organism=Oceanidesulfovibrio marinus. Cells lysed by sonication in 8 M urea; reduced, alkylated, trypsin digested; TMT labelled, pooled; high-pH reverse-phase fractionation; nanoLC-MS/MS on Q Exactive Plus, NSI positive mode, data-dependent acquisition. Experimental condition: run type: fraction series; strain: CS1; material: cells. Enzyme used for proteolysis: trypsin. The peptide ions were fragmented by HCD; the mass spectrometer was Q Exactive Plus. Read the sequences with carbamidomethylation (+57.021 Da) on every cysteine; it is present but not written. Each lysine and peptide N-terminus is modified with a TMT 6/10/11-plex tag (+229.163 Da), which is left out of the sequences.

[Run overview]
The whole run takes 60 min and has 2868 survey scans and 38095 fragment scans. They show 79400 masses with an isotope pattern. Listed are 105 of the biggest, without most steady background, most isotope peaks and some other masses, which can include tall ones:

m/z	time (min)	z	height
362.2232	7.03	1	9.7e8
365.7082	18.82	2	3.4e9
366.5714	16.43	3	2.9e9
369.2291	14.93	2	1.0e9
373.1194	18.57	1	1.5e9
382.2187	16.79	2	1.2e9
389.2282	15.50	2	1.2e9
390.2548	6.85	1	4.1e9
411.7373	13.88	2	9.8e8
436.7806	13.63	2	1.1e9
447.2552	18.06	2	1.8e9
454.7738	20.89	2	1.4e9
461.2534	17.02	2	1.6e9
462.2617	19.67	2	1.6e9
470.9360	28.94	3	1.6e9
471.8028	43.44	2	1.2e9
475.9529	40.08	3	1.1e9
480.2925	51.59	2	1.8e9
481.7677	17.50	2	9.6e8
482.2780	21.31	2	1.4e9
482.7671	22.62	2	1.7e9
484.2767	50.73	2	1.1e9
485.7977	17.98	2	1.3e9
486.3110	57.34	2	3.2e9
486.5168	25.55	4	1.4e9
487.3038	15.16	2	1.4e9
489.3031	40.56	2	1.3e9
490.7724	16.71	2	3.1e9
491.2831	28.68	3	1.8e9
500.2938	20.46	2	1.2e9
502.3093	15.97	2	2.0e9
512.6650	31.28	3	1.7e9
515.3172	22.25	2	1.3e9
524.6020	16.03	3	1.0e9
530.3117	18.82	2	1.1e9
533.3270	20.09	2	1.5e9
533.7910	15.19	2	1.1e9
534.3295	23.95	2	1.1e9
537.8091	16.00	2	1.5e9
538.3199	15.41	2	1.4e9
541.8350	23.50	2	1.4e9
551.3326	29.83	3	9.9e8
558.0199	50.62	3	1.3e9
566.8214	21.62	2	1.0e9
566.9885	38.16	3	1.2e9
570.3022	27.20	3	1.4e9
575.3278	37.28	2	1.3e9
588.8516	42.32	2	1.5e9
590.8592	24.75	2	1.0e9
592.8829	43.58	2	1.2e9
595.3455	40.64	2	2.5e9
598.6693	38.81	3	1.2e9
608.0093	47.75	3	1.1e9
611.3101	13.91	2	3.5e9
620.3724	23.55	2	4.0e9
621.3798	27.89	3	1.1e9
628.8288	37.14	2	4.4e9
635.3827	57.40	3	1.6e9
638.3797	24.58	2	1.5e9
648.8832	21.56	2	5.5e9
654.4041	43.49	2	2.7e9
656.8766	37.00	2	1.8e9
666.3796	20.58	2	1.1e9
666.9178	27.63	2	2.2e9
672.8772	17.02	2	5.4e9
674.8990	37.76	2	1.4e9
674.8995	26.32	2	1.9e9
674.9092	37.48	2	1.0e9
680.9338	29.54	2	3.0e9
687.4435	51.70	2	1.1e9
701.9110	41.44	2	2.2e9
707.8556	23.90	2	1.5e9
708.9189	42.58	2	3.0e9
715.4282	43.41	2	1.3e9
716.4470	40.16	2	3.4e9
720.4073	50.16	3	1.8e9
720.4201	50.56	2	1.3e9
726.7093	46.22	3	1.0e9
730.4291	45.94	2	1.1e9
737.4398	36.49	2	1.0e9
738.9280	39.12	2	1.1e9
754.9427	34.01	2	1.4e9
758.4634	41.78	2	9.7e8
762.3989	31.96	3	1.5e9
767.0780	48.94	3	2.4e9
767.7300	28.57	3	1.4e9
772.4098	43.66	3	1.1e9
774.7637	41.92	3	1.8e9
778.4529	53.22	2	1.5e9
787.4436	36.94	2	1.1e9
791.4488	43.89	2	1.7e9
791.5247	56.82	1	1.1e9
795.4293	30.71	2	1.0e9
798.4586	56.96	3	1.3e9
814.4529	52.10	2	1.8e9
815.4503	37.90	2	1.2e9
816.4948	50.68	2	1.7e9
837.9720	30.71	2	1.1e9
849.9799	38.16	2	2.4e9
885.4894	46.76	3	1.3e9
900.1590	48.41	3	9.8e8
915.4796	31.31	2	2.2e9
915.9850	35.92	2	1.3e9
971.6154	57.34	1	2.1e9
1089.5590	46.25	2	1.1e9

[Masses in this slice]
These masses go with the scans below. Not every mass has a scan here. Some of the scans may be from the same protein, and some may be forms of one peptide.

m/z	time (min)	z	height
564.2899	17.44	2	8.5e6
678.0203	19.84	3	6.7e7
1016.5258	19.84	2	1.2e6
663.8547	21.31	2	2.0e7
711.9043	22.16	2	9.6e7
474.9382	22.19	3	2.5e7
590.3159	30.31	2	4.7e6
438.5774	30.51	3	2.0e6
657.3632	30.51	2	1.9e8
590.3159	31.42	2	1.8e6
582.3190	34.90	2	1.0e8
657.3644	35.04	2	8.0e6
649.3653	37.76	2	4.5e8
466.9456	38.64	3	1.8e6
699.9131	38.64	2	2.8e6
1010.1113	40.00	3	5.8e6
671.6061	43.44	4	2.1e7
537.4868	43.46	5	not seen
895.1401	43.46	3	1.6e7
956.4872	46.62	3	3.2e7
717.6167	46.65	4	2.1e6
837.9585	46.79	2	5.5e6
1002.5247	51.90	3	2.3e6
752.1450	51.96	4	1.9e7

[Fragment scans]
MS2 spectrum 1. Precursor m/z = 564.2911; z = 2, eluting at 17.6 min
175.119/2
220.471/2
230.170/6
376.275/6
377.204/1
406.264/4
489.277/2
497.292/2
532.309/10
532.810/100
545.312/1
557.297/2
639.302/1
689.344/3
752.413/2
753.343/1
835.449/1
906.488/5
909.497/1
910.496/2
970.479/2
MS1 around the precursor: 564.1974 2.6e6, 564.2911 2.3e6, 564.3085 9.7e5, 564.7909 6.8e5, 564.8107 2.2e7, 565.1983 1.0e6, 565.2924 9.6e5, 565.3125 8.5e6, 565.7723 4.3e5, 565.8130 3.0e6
Fragment ions: 230.170 is cleaved tag, 175.119 is y1, 489.277 is y5, 753.343 is b5, 639.302 is b3
Best hit: MYN[Deamidated]GGVTR
Posterior probability: 60%

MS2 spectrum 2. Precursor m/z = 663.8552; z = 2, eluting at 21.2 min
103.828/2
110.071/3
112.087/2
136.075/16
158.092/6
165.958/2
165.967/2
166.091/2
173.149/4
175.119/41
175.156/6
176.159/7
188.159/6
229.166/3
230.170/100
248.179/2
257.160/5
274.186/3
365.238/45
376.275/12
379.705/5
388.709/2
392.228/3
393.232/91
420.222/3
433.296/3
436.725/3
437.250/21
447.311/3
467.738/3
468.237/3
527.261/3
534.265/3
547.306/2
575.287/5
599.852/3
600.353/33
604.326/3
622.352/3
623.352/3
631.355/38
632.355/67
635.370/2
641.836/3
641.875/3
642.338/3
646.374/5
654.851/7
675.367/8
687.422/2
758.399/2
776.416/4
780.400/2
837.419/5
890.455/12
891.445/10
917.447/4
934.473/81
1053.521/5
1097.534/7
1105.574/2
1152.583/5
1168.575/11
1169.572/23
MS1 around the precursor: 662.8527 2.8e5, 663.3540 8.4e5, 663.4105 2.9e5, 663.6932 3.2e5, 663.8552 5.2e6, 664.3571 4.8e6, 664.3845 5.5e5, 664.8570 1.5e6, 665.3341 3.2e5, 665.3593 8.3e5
Fragment ions: 230.170 is cleaved tag, 393.232 is b1, 934.473 is y9, 365.238 is a1, 175.119 is y1, 437.250 is y3, 136.075 is Y immonium, 890.455 is b7, 675.367 is b5, 654.851 is precursor-H2O²⁺, 158.092 is y1-NH3, 1053.521 is b8, 257.160 is y2-NH3, 837.419 is y8, 1152.583 is b9, 776.416 is b6, 917.447 is y9-NH3, 604.326 is b4, 534.265 is y4-NH3, 274.186 is y2, 420.222 is y3-NH3, 468.237 is y9²⁺ 13C, 467.738 is y9²⁺, 758.399 is b6-H2O, 780.400 is y7, 547.306 is b3, 112.087 is R-NH3 immonium
Best hit: YPGGATNYVR
Posterior probability: 99%

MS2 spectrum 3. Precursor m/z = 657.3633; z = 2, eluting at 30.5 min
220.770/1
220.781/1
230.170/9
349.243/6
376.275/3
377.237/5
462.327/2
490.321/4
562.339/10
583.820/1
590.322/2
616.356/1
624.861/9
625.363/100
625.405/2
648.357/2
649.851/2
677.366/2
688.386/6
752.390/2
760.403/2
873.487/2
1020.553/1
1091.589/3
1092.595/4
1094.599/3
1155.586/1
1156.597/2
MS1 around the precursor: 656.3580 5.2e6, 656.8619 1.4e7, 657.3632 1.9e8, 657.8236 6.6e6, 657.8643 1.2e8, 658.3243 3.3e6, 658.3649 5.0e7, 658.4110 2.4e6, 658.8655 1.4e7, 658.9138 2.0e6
Fragment ions: 625.363 is precursor-CH4SO²⁺, 562.339 is y3, 230.170 is cleaved tag, 349.243 is a1, 688.386 is b4-CH4SO, 377.237 is b1, 490.321 is b2, 376.275 is y1, 873.487 is y6-CH4SO, 760.403 is y5-CH4SO, 648.357 is precursor-H2O²⁺, 752.390 is b4, 462.327 is a2, 677.366 is y4
Best hit: FLM[Oxidation]DGEK
Posterior probability: 99%

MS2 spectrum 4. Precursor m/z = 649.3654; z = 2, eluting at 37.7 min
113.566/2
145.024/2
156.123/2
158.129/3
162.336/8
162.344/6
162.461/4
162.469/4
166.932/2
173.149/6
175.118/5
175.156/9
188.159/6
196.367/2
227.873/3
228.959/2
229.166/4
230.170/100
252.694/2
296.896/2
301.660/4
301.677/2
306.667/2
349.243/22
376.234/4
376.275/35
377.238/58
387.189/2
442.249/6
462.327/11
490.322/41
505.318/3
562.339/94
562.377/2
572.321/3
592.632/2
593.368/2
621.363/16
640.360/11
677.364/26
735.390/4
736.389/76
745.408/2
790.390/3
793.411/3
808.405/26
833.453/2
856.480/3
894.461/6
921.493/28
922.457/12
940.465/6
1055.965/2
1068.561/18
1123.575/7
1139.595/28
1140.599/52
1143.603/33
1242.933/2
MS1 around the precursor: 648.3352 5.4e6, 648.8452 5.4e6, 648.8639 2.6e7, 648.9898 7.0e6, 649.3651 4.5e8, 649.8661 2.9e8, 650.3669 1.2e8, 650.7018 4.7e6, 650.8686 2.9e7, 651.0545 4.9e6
Compared with scan 3, this peptide measures about 16.00 Da lighter. The peaks in common include that scan's b1, b2, y1, y3 and y4. Shifted by that mass: that scan's b4 to 736.389.
Fragment ions: 230.170 is cleaved tag, 562.339 is y3, 736.389 is b4, 377.238 is b1, 490.322 is b2, 376.275 is y1, 921.493 is y6, 677.364 is y4, 808.405 is y5, 349.243 is a1, 621.363 is b3, 922.457 is b6, 462.327 is a2, 640.360 is precursor-H2O²⁺, 894.461 is a6, 793.411 is b5, 790.390 is y5-H2O, 505.318 is y2, 593.368 is a3
Best hit: FLMDGEK
Posterior probability: 99%

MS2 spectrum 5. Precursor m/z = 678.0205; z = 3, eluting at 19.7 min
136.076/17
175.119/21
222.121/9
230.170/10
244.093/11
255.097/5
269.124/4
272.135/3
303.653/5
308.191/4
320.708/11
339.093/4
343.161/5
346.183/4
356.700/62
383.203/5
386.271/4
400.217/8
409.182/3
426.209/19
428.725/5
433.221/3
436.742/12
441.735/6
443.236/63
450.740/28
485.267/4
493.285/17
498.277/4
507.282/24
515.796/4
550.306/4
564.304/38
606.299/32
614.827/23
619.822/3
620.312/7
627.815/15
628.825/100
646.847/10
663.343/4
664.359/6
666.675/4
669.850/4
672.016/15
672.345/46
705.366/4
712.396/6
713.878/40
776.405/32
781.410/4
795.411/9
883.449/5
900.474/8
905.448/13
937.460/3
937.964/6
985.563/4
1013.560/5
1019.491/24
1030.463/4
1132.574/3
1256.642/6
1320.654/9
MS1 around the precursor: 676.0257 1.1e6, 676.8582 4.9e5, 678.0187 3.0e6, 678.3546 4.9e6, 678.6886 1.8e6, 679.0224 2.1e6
Fragment ions: 628.825 is b9²⁺, 443.236 is y4, 356.700 is b4²⁺, 672.345 is precursor-NH3³⁺, 713.878 is b11²⁺, 564.304 is b8²⁺, 776.405 is y7, 606.299 is y5, 450.740 is b6²⁺, 507.282 is b7²⁺, 1019.491 is y9, 175.119 is y1, 426.209 is y4-NH3, 136.076 is Y immonium, 672.016 is precursor-H2O³⁺, 905.448 is y8, 244.093 is internal-NE, 230.170 is cleaved tag, 1320.654 is y12, 222.121 is y4²⁺, 795.411 is b12²⁺, 900.474 is b6, 400.217 is b5²⁺, 620.312 is b9-NH3²⁺, 441.735 is b6-H2O²⁺, 1256.642 is b9, 712.396 is b4, 303.653 is y5²⁺, 883.449 is b6-NH3, 1013.560 is b7, 343.161 is internal-NEV, 346.183 is y3, 386.271 is b1, 669.850 is b10-NH3²⁺, 781.410 is b5-H2O, 705.366 is b11-NH3²⁺, 269.124 is internal-PGN, 498.277 is b7-H2O²⁺, 985.563 is a7, 1132.574 is y10, 272.135 is y2-NH3, 619.822 is b9-H2O²⁺
Best hit: RPNDSTINEVAYPGNR
Posterior probability: 99%

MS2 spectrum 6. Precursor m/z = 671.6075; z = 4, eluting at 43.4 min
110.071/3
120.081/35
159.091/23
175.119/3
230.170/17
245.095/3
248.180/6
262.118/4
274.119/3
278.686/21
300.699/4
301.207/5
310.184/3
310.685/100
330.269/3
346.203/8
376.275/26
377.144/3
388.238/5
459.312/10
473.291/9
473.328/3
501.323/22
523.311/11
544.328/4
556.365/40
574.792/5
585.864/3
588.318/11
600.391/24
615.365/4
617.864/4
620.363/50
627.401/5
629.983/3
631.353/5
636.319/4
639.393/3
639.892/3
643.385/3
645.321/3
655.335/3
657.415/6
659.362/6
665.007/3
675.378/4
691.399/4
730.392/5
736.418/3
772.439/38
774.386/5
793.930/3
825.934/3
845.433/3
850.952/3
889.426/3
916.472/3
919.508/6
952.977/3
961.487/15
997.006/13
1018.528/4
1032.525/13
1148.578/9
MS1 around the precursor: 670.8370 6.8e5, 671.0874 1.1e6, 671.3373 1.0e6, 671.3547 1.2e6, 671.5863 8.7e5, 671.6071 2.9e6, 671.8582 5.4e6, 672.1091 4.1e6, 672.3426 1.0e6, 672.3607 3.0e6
Fragment ions: 310.685 is y3²⁺, 620.363 is y3, 556.365 is y3-CH4SO, 772.439 is b6, 120.081 is F immonium, 376.275 is y1, 600.391 is b4, 159.091 is W immonium, 501.323 is b3, 278.686 is y3-CH4SO²⁺, 230.170 is cleaved tag, 961.487 is b13²⁺, 997.006 is b14²⁺, 1032.525 is b15²⁺, 523.311 is y2, 588.318 is internal-DKD, 459.312 is y2-CH4SO, 1148.578 is b9, 473.291 is internal-DK, 346.203 is y4²⁺, 657.415 is b5, 919.508 is b7, 388.238 is b2, 301.207 is b1, 627.401 is y4-CH4SO, 675.378 is y8²⁺, 691.399 is y4, 544.328 is internal-KDA, 615.365 is internal-KDAA, 617.864 is y7²⁺, 262.118 is internal-FN, 377.144 is internal-DFN, 952.977 is b13-NH3²⁺, 473.328 is a3, 245.095 is internal-PM[Oxidation], 793.930 is y10-CH4SO²⁺, 825.934 is y10²⁺, 585.864 is y7-CH4SO²⁺
Best hit: ASLVGDFNDWDKDAAPM[Oxidation]K
Posterior probability: 99%

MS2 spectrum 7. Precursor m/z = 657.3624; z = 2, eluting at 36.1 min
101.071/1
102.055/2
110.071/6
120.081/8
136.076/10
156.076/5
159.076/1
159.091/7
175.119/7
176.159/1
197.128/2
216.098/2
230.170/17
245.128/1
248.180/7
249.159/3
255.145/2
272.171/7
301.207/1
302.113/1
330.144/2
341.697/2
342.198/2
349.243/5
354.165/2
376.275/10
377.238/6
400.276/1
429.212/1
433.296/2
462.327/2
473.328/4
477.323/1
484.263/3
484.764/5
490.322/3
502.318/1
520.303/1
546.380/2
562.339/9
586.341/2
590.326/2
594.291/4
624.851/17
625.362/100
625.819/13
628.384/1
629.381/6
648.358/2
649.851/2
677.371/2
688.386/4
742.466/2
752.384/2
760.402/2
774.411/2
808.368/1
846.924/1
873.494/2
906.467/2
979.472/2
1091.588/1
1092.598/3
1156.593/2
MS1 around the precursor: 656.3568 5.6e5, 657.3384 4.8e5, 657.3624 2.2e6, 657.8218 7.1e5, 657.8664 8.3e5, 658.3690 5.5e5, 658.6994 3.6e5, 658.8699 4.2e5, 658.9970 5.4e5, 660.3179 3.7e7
The same precursor as scan 3, but 6 min later. Shared peaks include that scan's b1, b2, b4, y1, y3 and y4.
Fragment ions: 625.362 is precursor-CH4SO²⁺, 230.170 is cleaved tag, 376.275 is y1, 562.339 is y3, 120.081 is F immonium, 377.238 is b1, 349.243 is a1, 688.386 is b4-CH4SO, 490.322 is b2, 760.402 is y5-CH4SO, 102.055 is E immonium, 752.384 is b4, 648.358 is precursor-H2O²⁺, 677.371 is y4, 462.327 is a2
Best hit: FLM[Oxidation]DGEK
Posterior probability: 90%

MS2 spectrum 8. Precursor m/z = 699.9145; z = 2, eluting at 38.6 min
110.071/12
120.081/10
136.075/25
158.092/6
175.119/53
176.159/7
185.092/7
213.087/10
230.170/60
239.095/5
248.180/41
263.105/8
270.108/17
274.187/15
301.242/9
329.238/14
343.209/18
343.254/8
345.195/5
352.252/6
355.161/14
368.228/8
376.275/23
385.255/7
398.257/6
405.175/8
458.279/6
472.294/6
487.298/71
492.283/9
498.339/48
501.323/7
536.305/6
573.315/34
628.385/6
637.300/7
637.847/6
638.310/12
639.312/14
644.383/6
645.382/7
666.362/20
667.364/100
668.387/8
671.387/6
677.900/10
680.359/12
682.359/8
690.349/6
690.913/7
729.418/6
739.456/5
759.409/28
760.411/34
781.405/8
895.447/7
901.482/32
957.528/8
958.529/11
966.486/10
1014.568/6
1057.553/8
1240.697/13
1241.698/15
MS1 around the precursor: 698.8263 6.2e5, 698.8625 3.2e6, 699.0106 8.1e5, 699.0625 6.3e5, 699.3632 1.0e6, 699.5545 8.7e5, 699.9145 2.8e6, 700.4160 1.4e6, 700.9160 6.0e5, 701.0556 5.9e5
Fragment ions: 230.170 is cleaved tag, 175.119 is y1, 498.339 is y4, 901.482 is b6, 343.254 is b1, 368.228 is y3-NH3, 385.255 is y3, 472.294 is b2, 1014.568 is b7, 158.092 is y1-NH3
Best hit: LESQVDIPLR
Posterior probability: 99%

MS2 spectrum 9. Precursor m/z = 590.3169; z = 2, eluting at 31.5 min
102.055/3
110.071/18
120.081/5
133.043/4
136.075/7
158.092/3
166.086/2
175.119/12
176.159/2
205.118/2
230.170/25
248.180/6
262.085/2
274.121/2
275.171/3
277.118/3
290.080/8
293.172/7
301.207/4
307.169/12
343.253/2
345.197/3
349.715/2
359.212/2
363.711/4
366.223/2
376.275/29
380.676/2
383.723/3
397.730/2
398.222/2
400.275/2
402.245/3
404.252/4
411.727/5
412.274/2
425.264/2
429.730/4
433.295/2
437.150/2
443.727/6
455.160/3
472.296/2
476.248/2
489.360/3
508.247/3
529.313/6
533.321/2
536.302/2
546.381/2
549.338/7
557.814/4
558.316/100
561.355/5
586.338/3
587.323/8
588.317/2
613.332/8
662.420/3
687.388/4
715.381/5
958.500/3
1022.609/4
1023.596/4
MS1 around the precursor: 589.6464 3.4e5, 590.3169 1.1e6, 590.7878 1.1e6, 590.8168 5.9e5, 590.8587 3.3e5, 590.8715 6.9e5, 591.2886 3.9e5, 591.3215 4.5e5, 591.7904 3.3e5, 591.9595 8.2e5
Fragment ions: 558.316 is precursor-CH4SO²⁺, 230.170 is cleaved tag, 175.119 is y1, 587.323 is b3, 529.313 is y5-CH4SO, 102.055 is E immonium, 158.092 is y1-NH3, 343.253 is b1, 472.296 is b2
Best hit: LEDLTGM[Oxidation]R
Posterior probability: 90%

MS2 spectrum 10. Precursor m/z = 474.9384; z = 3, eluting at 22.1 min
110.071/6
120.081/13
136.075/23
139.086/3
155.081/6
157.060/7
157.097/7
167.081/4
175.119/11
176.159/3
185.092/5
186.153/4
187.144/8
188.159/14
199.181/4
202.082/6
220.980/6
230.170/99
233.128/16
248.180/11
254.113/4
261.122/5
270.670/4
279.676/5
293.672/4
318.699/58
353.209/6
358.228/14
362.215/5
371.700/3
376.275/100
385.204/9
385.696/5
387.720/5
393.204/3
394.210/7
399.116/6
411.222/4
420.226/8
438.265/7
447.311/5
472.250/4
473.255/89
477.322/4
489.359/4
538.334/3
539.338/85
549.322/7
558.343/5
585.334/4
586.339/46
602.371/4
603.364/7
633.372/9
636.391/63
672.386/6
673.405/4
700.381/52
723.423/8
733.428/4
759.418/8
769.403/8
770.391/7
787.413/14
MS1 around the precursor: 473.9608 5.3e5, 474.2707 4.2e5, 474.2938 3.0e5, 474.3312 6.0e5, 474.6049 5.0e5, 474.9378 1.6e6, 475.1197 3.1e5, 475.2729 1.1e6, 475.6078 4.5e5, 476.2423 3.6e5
Fragment ions: 376.275 is y1, 230.170 is cleaved tag, 473.255 is b2, 539.338 is y2, 636.391 is y3, 318.699 is y3²⁺, 700.381 is b4, 586.339 is b3, 136.075 is Y immonium, 233.128 is internal-PY-CO, 787.413 is b5, 358.228 is b1, 769.403 is b5-H2O, 723.423 is y4, 759.418 is a5, 770.391 is b5-NH3, 157.097 is internal-SP-CO, 353.209 is y4-H2O²⁺, 672.386 is a4, 202.082 is internal-NS, 558.343 is a3, 185.092 is internal-SP, 261.122 is internal-PY, 362.215 is y4²⁺, 167.081 is internal-SP-H2O
Best hit: QDLNSPYK
Posterior probability: 99%

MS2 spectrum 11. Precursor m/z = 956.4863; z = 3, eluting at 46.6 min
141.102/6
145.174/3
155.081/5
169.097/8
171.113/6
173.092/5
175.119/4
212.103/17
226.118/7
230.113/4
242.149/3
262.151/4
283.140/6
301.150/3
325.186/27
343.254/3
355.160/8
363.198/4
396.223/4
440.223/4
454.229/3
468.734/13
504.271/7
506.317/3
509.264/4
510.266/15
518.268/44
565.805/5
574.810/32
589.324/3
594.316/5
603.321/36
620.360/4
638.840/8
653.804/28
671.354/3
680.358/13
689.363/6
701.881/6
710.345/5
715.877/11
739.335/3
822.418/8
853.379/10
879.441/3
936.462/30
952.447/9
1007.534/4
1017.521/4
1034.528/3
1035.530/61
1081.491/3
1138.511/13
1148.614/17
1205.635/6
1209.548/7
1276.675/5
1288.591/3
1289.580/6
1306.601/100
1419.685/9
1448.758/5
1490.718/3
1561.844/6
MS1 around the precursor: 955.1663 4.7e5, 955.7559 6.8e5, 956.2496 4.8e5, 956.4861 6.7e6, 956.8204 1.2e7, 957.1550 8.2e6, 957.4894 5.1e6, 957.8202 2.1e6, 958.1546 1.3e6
Fragment ions: 1306.601 is y12, 1035.530 is b8, 936.462 is b7, 653.804 is y12²⁺, 212.103 is internal-GAT-H2O, 1148.614 is b9, 510.266 is y4, 1138.511 is y10, 853.379 is y7, 1419.685 is y13, 952.447 is y8, 169.097 is internal-PA, 355.160 is internal-PAGE, 822.418 is b5, 1209.548 is y11, 226.118 is internal-PAG, 141.102 is internal-PA-CO, 1205.635 is b10, 1561.844 is b14, 1289.580 is y12-NH3, 171.113 is internal-LG, 1448.758 is b13, 173.092 is internal-AT, 1276.675 is b11, 710.345 is y13²⁺, 155.081 is internal-AT-H2O, 363.198 is y3, 262.151 is y2, 175.119 is y1, 230.113 is internal-GAT, 620.360 is b3, 1007.534 is a8, 1017.521 is b8-H2O, 1490.718 is y14, 1081.491 is y9, 242.149 is internal-LGA, 506.317 is b2, 454.229 is internal-PAGEV, 879.441 is b6, 739.335 is y6, 301.150 is internal-GATA, 343.254 is b1, 1288.591 is y12-H2O
Best hit: LYNSDGGVLGATALPAGEVNNDFTSR
Posterior probability: 99%

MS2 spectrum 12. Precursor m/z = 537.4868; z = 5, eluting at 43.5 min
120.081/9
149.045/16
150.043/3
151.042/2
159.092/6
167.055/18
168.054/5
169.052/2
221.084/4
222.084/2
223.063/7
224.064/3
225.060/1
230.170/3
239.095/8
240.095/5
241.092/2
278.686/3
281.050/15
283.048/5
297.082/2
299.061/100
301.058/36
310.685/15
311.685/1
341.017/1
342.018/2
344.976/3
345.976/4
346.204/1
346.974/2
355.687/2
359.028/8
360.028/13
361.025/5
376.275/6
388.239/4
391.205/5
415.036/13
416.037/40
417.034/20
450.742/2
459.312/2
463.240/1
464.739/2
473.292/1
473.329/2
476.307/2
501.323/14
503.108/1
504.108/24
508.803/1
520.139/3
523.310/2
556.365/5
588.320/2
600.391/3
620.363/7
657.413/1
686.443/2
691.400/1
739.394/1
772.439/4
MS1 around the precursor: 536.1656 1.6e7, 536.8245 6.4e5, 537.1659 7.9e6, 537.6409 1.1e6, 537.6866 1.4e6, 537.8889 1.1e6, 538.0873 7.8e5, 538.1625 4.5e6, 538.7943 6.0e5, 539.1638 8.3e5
The same neutral mass as scan 6, in a different charge state and at about the same time. Shared peaks include that scan's b5, b6, y1, y2, y3, y3²⁺, y4 and y4²⁺.
Fragment ions: 310.685 is y3²⁺, 501.323 is b3, 120.081 is F immonium, 620.363 is y3, 159.092 is W immonium, 376.275 is y1, 556.365 is y3-CH4SO, 388.239 is b2, 772.439 is b6, 278.686 is y3-CH4SO²⁺, 230.170 is cleaved tag, 600.391 is b4, 473.329 is a3, 523.310 is y2, 459.312 is y2-CH4SO, 691.400 is y4, 346.204 is y4²⁺, 657.413 is b5
Best hit: ASLVGDFNDWDKDAAPM[Oxidation]K
Posterior probability: 99%

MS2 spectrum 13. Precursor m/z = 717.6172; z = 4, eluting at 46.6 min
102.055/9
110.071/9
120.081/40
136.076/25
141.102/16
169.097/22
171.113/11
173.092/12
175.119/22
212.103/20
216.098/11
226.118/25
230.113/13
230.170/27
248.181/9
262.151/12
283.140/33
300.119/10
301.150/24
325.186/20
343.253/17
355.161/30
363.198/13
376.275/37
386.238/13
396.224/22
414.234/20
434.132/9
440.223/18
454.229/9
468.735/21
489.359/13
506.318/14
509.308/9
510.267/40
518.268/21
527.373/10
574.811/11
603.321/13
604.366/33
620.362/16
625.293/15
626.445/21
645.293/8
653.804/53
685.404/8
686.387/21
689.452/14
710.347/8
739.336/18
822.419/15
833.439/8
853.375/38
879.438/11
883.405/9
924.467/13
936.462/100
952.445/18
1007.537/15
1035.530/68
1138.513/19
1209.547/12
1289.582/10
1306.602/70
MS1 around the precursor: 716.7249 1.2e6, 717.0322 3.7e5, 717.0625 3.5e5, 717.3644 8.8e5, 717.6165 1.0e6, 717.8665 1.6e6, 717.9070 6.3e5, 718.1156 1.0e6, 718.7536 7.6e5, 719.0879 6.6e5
Same neutral mass as scan 11, in a different charge state and at about the same time. Recurring here: that scan's y6, y7, y8, y10, y11, y12, y12²⁺ and y13²⁺.
Fragment ions: 936.462 is b7, 1306.602 is y12, 1035.530 is b8, 653.804 is y12²⁺, 120.081 is F immonium, 510.267 is y4, 853.375 is y7, 355.161 is internal-PAGE, 230.170 is cleaved tag, 226.118 is internal-PAG, 136.076 is Y immonium, 301.150 is internal-GATA, 175.119 is y1, 169.097 is internal-PA, 212.103 is internal-GAT-H2O, 1138.513 is y10, 952.445 is y8, 739.336 is y6, 343.253 is b1, 141.102 is internal-PA-CO, 620.362 is b3, 1007.537 is a8, 822.419 is b5, 625.293 is y5, 506.318 is b2, 363.198 is y3, 230.113 is internal-GAT, 1209.547 is y11, 173.092 is internal-AT, 262.151 is y2, 879.438 is b6, 171.113 is internal-LG, 1289.582 is y12-NH3, 102.055 is E immonium, 454.229 is internal-PAGEV, 645.293 is y12-NH3²⁺, 710.347 is y13²⁺
Best hit: LYNSDGGVLGATALPAGEVNNDFTSR
Posterior probability: 99%

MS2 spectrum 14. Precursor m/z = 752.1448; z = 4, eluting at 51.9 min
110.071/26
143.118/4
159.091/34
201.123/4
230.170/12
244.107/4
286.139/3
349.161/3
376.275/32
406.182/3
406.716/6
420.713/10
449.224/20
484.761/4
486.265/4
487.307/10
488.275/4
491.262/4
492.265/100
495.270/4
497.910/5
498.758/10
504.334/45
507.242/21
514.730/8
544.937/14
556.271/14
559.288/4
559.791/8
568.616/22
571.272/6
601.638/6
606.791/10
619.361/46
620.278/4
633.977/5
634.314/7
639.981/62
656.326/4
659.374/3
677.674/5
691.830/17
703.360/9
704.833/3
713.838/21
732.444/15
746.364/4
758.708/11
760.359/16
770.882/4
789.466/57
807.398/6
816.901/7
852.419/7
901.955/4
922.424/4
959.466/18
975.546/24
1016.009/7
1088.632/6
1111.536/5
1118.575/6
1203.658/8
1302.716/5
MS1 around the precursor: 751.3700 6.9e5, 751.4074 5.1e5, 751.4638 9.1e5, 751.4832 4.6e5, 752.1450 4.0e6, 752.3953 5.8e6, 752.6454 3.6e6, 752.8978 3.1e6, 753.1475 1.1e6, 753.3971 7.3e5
Fragment ions: 492.265 is b2, 639.981 is b17³⁺, 789.466 is y5, 619.361 is y3, 504.334 is y2, 159.091 is W immonium, 376.275 is y1, 110.071 is H immonium, 975.546 is y6, 568.616 is b15³⁺, 507.242 is b13³⁺, 449.224 is b7²⁺, 959.466 is b17²⁺, 691.830 is b12²⁺, 760.359 is b13²⁺, 732.444 is y4, 556.271 is b9²⁺, 544.937 is b14³⁺, 230.170 is cleaved tag, 758.708 is b20³⁺, 420.713 is b6²⁺, 498.758 is b8²⁺, 487.307 is y2-NH3, 703.360 is b5, 1203.658 is y8, 816.901 is b14²⁺, 1016.009 is b18²⁺, 852.419 is b15²⁺, 634.314 is b11²⁺, 1088.632 is y7, 601.638 is b16³⁺, 677.674 is b18³⁺, 1302.716 is y9, 1111.536 is b9, 901.955 is b16²⁺, 488.275 is y6²⁺, 244.107 is internal-WG, 286.139 is internal-AVD, 349.161 is internal-PGGH, 406.182 is internal-PGGHG
Best hit: FDPGGHGVN[Deamidated]GVDHLAVDLWGLDQK
Posterior probability: 99%

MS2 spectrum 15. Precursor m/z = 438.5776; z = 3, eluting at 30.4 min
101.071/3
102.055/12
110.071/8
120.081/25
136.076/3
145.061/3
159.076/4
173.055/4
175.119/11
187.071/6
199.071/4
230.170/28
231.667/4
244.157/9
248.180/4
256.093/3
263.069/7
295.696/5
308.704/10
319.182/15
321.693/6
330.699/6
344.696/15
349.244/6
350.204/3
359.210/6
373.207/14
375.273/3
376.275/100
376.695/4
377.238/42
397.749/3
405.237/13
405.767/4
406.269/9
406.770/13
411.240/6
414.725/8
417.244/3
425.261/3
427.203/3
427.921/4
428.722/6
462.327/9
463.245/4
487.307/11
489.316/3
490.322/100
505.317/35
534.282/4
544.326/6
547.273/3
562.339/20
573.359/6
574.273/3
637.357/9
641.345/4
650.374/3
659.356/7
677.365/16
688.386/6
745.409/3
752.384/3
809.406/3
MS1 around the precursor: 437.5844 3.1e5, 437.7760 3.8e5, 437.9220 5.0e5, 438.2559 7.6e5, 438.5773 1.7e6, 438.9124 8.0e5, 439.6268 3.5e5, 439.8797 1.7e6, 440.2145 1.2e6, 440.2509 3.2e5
The same neutral mass as scan 7, in a different charge state, but 6 min earlier. The peaks in common include that scan's b1, b2, b4, y1, y3 and y4.
Fragment ions: 376.275 is y1, 490.322 is b2, 377.238 is b1, 505.317 is y2, 230.170 is cleaved tag, 120.081 is F immonium, 562.339 is y3, 677.365 is y4, 102.055 is E immonium, 487.307 is y2-H2O, 637.357 is b3, 462.327 is a2, 244.157 is y2-H2O²⁺, 263.069 is internal-M[Oxidation]D, 659.356 is y4-H2O, 688.386 is b4-CH4SO, 187.071 is internal-GE, 349.244 is a1, 544.326 is y3-H2O, 573.359 is b3-CH4SO, 159.076 is internal-GE-CO, 173.055 is internal-DG, 809.406 is b5, 752.384 is b4, 145.061 is internal-DG-CO, 745.409 is b5-CH4SO, 417.244 is precursor-CH4SO³⁺
Best hit: FLM[Oxidation]DGEK
Posterior probability: 99%

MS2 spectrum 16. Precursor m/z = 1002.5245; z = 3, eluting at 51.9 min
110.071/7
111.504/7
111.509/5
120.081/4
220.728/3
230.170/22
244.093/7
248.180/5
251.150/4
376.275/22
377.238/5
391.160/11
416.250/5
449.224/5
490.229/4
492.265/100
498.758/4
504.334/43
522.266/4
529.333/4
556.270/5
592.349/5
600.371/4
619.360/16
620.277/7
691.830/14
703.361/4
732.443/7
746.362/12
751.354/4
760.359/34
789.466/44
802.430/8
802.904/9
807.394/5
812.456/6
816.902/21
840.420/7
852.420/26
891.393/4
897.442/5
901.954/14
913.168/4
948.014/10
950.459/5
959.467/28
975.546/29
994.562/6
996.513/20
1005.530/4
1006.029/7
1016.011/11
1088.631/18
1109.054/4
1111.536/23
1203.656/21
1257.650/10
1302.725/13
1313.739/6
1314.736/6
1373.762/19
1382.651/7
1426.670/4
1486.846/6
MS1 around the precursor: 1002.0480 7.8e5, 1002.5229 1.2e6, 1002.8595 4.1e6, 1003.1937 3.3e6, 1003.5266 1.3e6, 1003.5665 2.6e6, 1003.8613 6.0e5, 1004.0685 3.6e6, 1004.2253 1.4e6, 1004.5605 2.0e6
Same neutral mass as scan 14, at another charge and at about the same time. Recurring here: scan 14's y2, y3, y4, y5, y6, y7, y8 and y9.
Fragment ions: 492.265 is b2, 789.466 is y5, 504.334 is y2, 760.359 is b13²⁺, 975.546 is y6, 959.467 is b17²⁺, 852.420 is b15²⁺, 1111.536 is b9, 376.275 is y1, 230.170 is cleaved tag, 816.902 is b14²⁺, 1203.656 is y8, 996.513 is b8, 1373.762 is y10, 1088.631 is y7, 619.360 is y3, 691.830 is b12²⁺, 901.954 is b16²⁺, 1302.725 is y9, 1016.011 is b18²⁺, 1257.650 is y22²⁺, 948.014 is y15²⁺, 244.093 is internal-DQ, 110.071 is H immonium, 1382.651 is b12, 840.420 is b6, 1006.029 is y16²⁺ 13C, 732.443 is y4, 812.456 is y12²⁺, 1486.846 is y11, 449.224 is b7²⁺, 377.238 is b1, 897.442 is b7, 556.270 is b9²⁺, 950.459 is b17-H2O²⁺, 1005.530 is y16²⁺, 498.758 is b8²⁺, 120.081 is F immonium, 1109.054 is b19²⁺, 251.150 is internal-HL, 751.354 is b13-H2O²⁺, 703.361 is b5
Best hit: FDPGGHGVN[Deamidated]GVDHLAVDLWGLDQK
Posterior probability: 99%

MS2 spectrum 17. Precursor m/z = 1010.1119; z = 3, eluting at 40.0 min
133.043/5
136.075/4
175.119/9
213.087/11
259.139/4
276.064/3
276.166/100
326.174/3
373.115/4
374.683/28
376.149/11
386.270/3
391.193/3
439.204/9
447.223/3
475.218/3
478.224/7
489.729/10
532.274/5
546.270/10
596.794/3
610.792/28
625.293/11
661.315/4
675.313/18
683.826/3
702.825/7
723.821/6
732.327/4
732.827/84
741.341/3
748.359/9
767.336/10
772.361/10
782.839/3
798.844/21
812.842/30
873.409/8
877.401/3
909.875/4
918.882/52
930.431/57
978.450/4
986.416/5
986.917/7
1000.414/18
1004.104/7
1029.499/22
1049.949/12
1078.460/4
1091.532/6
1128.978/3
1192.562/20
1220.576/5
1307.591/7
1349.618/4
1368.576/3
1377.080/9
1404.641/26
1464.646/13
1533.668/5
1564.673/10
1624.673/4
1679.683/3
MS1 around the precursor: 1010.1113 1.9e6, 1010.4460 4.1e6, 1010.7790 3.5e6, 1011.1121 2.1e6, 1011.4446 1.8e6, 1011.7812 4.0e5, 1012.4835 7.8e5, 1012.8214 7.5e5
Fragment ions: 276.166 is y2, 732.827 is b10²⁺, 930.431 is y8, 918.882 is b13²⁺, 812.842 is b11²⁺, 374.683 is b4²⁺, 610.792 is b8²⁺, 1404.641 is y12, 1029.499 is y9, 1192.562 is y10, 1000.414 is b14²⁺, 675.313 is b9²⁺, 1464.646 is b10, 1049.949 is b15²⁺, 213.087 is internal-PD, 376.149 is internal-PDY, 625.293 is y5, 546.270 is b7²⁺, 1564.673 is y13, 772.361 is y6, 489.729 is b6²⁺, 748.359 is b4, 1377.080 is b21²⁺, 175.119 is y1, 439.204 is b5²⁺, 873.409 is y7, 702.825 is y12²⁺, 478.224 is y4, 1004.104 is precursor-H2O³⁺, 1307.591 is y11, 723.821 is b10-H2O²⁺, 1091.532 is b7, 133.043 is C(cam) immonium, 1220.576 is b8, 1349.618 is b9, 1624.673 is b11, 1078.460 is b16²⁺, 909.875 is b13-H2O²⁺, 136.075 is Y immonium, 259.139 is y2-NH3, 978.450 is b6, 373.115 is internal-DCP, 475.218 is internal-PDYV, 1368.576 is b21-NH3²⁺, 877.401 is b5, 386.270 is b1, 1128.978 is b17²⁺, 782.839 is y13²⁺, 391.193 is y3, 276.064 is internal-DC
Best hit: RCSDETIEEDCPDYVGTFFSDTR
Posterior probability: 99%

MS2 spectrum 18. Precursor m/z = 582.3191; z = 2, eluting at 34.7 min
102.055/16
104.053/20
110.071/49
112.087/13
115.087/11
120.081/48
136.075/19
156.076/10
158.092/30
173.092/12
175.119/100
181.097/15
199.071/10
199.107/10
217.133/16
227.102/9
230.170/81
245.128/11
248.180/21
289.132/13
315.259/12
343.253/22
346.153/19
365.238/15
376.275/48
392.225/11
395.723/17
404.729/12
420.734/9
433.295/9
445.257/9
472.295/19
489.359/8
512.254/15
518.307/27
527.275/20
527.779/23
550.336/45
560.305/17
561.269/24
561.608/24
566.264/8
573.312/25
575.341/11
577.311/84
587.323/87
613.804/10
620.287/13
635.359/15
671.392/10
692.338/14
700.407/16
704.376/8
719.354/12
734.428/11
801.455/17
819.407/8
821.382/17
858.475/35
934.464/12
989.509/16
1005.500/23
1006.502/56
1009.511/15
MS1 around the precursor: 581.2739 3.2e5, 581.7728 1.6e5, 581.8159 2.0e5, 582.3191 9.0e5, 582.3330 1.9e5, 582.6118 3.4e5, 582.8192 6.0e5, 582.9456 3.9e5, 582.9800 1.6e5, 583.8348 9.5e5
Against scan 9, this peptide measures about 16.00 Da lighter. Shared peaks include that scan's b1, b2, b3 and y1.
Fragment ions: 175.119 is y1, 587.323 is b3, 577.311 is y5, 230.170 is cleaved tag, 858.475 is b6, 158.092 is y1-NH3, 573.312 is precursor-H2O²⁺, 343.253 is b1, 104.053 is M immonium, 346.153 is y3-NH3, 472.295 is b2, 821.382 is y7, 801.455 is b5, 700.407 is b4, 989.509 is b7, 102.055 is E immonium, 692.338 is y6, 289.132 is y2-NH3, 112.087 is R-NH3 immonium, 315.259 is a1
Best hit: LEDLTGMR
Posterior probability: 99%

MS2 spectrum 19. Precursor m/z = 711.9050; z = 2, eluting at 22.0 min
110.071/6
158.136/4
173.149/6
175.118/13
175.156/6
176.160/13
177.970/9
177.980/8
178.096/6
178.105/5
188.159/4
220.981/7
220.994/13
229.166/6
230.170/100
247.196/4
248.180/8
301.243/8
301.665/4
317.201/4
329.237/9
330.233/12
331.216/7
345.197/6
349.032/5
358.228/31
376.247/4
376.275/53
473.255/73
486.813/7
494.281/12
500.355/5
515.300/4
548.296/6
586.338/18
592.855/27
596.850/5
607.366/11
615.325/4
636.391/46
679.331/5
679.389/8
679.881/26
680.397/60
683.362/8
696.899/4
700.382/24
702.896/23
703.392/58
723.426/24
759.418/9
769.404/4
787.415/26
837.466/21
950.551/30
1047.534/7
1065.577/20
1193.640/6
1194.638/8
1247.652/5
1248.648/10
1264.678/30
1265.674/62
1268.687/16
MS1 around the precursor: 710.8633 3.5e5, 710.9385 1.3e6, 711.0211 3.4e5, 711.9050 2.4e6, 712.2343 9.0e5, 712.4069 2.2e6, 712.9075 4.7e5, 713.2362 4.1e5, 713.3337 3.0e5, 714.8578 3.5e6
The same neutral mass as scan 10, in a different charge state and at about the same time. Recurring here: scan 10's b1, b2, b3, b4, b5, y1, y3 and y4.
Fragment ions: 230.170 is cleaved tag, 473.255 is b2, 703.392 is precursor-NH3²⁺, 376.275 is y1, 636.391 is y3, 358.228 is b1, 950.551 is y6, 787.415 is b5, 700.382 is b4, 723.426 is y4, 702.896 is precursor-H2O²⁺, 837.466 is y5, 1065.577 is y7, 586.338 is b3, 330.233 is a1, 759.418 is a5, 683.362 is b4-NH3, 1047.534 is b7, 769.404 is b5-H2O
Best hit: QDLNSPYK
Posterior probability: 99%

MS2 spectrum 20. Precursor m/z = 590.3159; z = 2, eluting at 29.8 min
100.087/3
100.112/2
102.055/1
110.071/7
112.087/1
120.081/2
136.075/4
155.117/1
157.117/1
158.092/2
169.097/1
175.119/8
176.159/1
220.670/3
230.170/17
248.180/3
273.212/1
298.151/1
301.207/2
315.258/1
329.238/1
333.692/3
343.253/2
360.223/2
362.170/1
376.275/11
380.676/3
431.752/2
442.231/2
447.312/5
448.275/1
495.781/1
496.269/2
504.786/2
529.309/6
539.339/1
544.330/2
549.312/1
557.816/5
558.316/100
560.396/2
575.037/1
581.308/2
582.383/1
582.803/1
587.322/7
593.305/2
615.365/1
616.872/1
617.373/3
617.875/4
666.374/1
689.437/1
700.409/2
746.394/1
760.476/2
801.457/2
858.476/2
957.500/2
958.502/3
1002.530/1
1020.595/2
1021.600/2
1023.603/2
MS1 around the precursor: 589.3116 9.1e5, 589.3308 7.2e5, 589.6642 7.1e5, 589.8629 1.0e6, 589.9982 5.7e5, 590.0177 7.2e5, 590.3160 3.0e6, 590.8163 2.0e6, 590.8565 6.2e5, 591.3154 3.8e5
Same precursor as scan 9, but 2 min earlier. Recurring here: that scan's b1, b3 and y1.
Fragment ions: 558.316 is precursor-CH4SO²⁺, 230.170 is cleaved tag, 175.119 is y1, 587.322 is b3, 529.309 is y5-CH4SO, 343.253 is b1, 158.092 is y1-NH3, 593.305 is y5, 801.457 is b5, 581.308 is precursor-H2O²⁺, 700.409 is b4, 858.476 is b6, 315.258 is a1, 102.055 is E immonium, 112.087 is R-NH3 immonium
Best hit: LEDLTGM[Oxidation]R
Posterior probability: 90%
Apparently also in the isolation window: EHLGLTQAEIAK (3+, m/z 590.02): 376.275 is y1, 447.312 is y2, 496.269 is b2, 560.396 is y3, 666.374 is b4, 689.437 is y4, 760.476 is y5

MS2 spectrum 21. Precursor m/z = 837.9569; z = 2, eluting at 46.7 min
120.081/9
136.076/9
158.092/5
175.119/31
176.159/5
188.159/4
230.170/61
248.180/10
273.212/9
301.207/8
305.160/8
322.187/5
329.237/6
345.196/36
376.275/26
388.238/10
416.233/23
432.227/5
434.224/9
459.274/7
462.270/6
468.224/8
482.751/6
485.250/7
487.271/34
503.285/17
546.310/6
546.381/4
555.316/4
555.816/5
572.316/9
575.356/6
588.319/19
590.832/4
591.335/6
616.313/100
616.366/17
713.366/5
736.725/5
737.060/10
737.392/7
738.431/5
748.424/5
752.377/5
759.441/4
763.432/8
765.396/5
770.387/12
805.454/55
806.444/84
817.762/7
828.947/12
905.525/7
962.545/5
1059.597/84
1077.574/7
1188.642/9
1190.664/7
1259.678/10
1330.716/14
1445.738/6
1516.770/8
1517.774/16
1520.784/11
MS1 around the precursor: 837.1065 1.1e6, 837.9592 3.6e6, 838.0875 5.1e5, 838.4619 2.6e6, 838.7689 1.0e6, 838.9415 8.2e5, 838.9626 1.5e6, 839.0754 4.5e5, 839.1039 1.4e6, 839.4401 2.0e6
Fragment ions: 616.313 is b4, 1059.597 is y9, 230.170 is cleaved tag, 345.196 is b1, 487.271 is b3, 175.119 is y1, 416.233 is b2, 588.319 is a4, 1330.716 is y12, 770.387 is b6, 828.947 is precursor-H2O²⁺, 388.238 is a2, 1259.678 is y11, 120.081 is F immonium, 136.076 is Y immonium, 1188.642 is y10, 305.160 is y2-NH3, 468.224 is y3-NH3, 459.274 is a3, 1077.574 is b9, 1190.664 is b10, 905.525 is y7, 485.250 is y3, 462.270 is internal-PGPPL, 575.356 is internal-PGPPLI, 962.545 is y8, 158.092 is y1-NH3, 322.187 is y2, 752.377 is b6-H2O, 713.366 is b5
Best hit: DAAEPGPPLIYFR
Posterior probability: 99%

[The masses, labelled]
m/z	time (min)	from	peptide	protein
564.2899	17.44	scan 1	MYN[Deamidated]GGVTR (uncertain)	Uncharacterized protein (A0A6P1ZPJ1), if the peptide is right
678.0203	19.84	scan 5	RPNDSTINEVAYPGNR	Uncharacterized protein (A0A6P1ZPJ1)
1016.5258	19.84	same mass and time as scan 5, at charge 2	RPNDSTINEVAYPGNR	Uncharacterized protein (A0A6P1ZPJ1)
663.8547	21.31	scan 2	YPGGATNYVR	Uncharacterized protein (A0A6P1ZPJ1)
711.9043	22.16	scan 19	QDLNSPYK	Uncharacterized protein (A0A6P1ZPJ1)
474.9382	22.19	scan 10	QDLNSPYK	Uncharacterized protein (A0A6P1ZPJ1)
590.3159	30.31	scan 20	LEDLTGM[Oxidation]R	Uncharacterized protein (A0A6P1ZPJ1)
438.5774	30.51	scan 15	FLM[Oxidation]DGEK	Glycoside hydrolase (A0A6P1ZKJ4)
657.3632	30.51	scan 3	FLM[Oxidation]DGEK	Glycoside hydrolase (A0A6P1ZKJ4)
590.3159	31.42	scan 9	LEDLTGM[Oxidation]R	Uncharacterized protein (A0A6P1ZPJ1)
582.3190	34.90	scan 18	LEDLTGMR	Uncharacterized protein (A0A6P1ZPJ1)
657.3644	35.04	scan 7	FLM[Oxidation]DGEK	Glycoside hydrolase (A0A6P1ZKJ4)
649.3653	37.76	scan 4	FLMDGEK	Glycoside hydrolase (A0A6P1ZKJ4)
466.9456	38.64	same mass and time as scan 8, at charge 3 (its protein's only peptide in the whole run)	LESQVDIPLR	Membrane protein involved in the export of O-antigen and teichoic acid (A0ABX6NBI0) (rests on one peptide)
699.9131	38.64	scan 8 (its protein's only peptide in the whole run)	LESQVDIPLR	Membrane protein involved in the export of O-antigen and teichoic acid (A0ABX6NBI0) (rests on one peptide)
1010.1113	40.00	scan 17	RCSDETIEEDCPDYVGTFFSDTR	Uncharacterized protein (A0A6P1ZPJ1)
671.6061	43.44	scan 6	ASLVGDFNDWDKDAAPM[Oxidation]K	Glycoside hydrolase (A0A6P1ZKJ4)
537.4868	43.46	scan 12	ASLVGDFNDWDKDAAPM[Oxidation]K	Glycoside hydrolase (A0A6P1ZKJ4)
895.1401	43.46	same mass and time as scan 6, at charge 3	ASLVGDFNDWDKDAAPM[Oxidation]K	Glycoside hydrolase (A0A6P1ZKJ4)
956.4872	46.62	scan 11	LYNSDGGVLGATALPAGEVNNDFTSR	Uncharacterized protein (A0A6P1ZPJ1)
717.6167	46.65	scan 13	LYNSDGGVLGATALPAGEVNNDFTSR	Uncharacterized protein (A0A6P1ZPJ1)
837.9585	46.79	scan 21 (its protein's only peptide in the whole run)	DAAEPGPPLIYFR	hypF (rests on one peptide)
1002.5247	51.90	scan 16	FDPGGHGVN[Deamidated]GVDHLAVDLWGLDQK	Uncharacterized protein (A0A6P1ZPJ1)
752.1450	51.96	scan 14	FDPGGHGVN[Deamidated]GVDHLAVDLWGLDQK	Uncharacterized protein (A0A6P1ZPJ1)

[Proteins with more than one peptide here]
- Scans 2, 5, 9, 10, 11, 13, 14, 16, 17, 18, 19 and 20: 7 peptides of Uncharacterized protein (DQK91_00635, A0A6P1ZPJ1). These scans cover residues 346-369, 411-420, 435-442, 473-498, 541-548, 684-706 and 761-776 of its 776 residues. Scan 1 may belong here too.
- Scans 3, 4, 6, 7, 12 and 15: 2 peptides of Glycoside hydrolase (DQK91_09300, A0A6P1ZKJ4). These scans cover residues 31-48 and 71-77 of its 102 residues.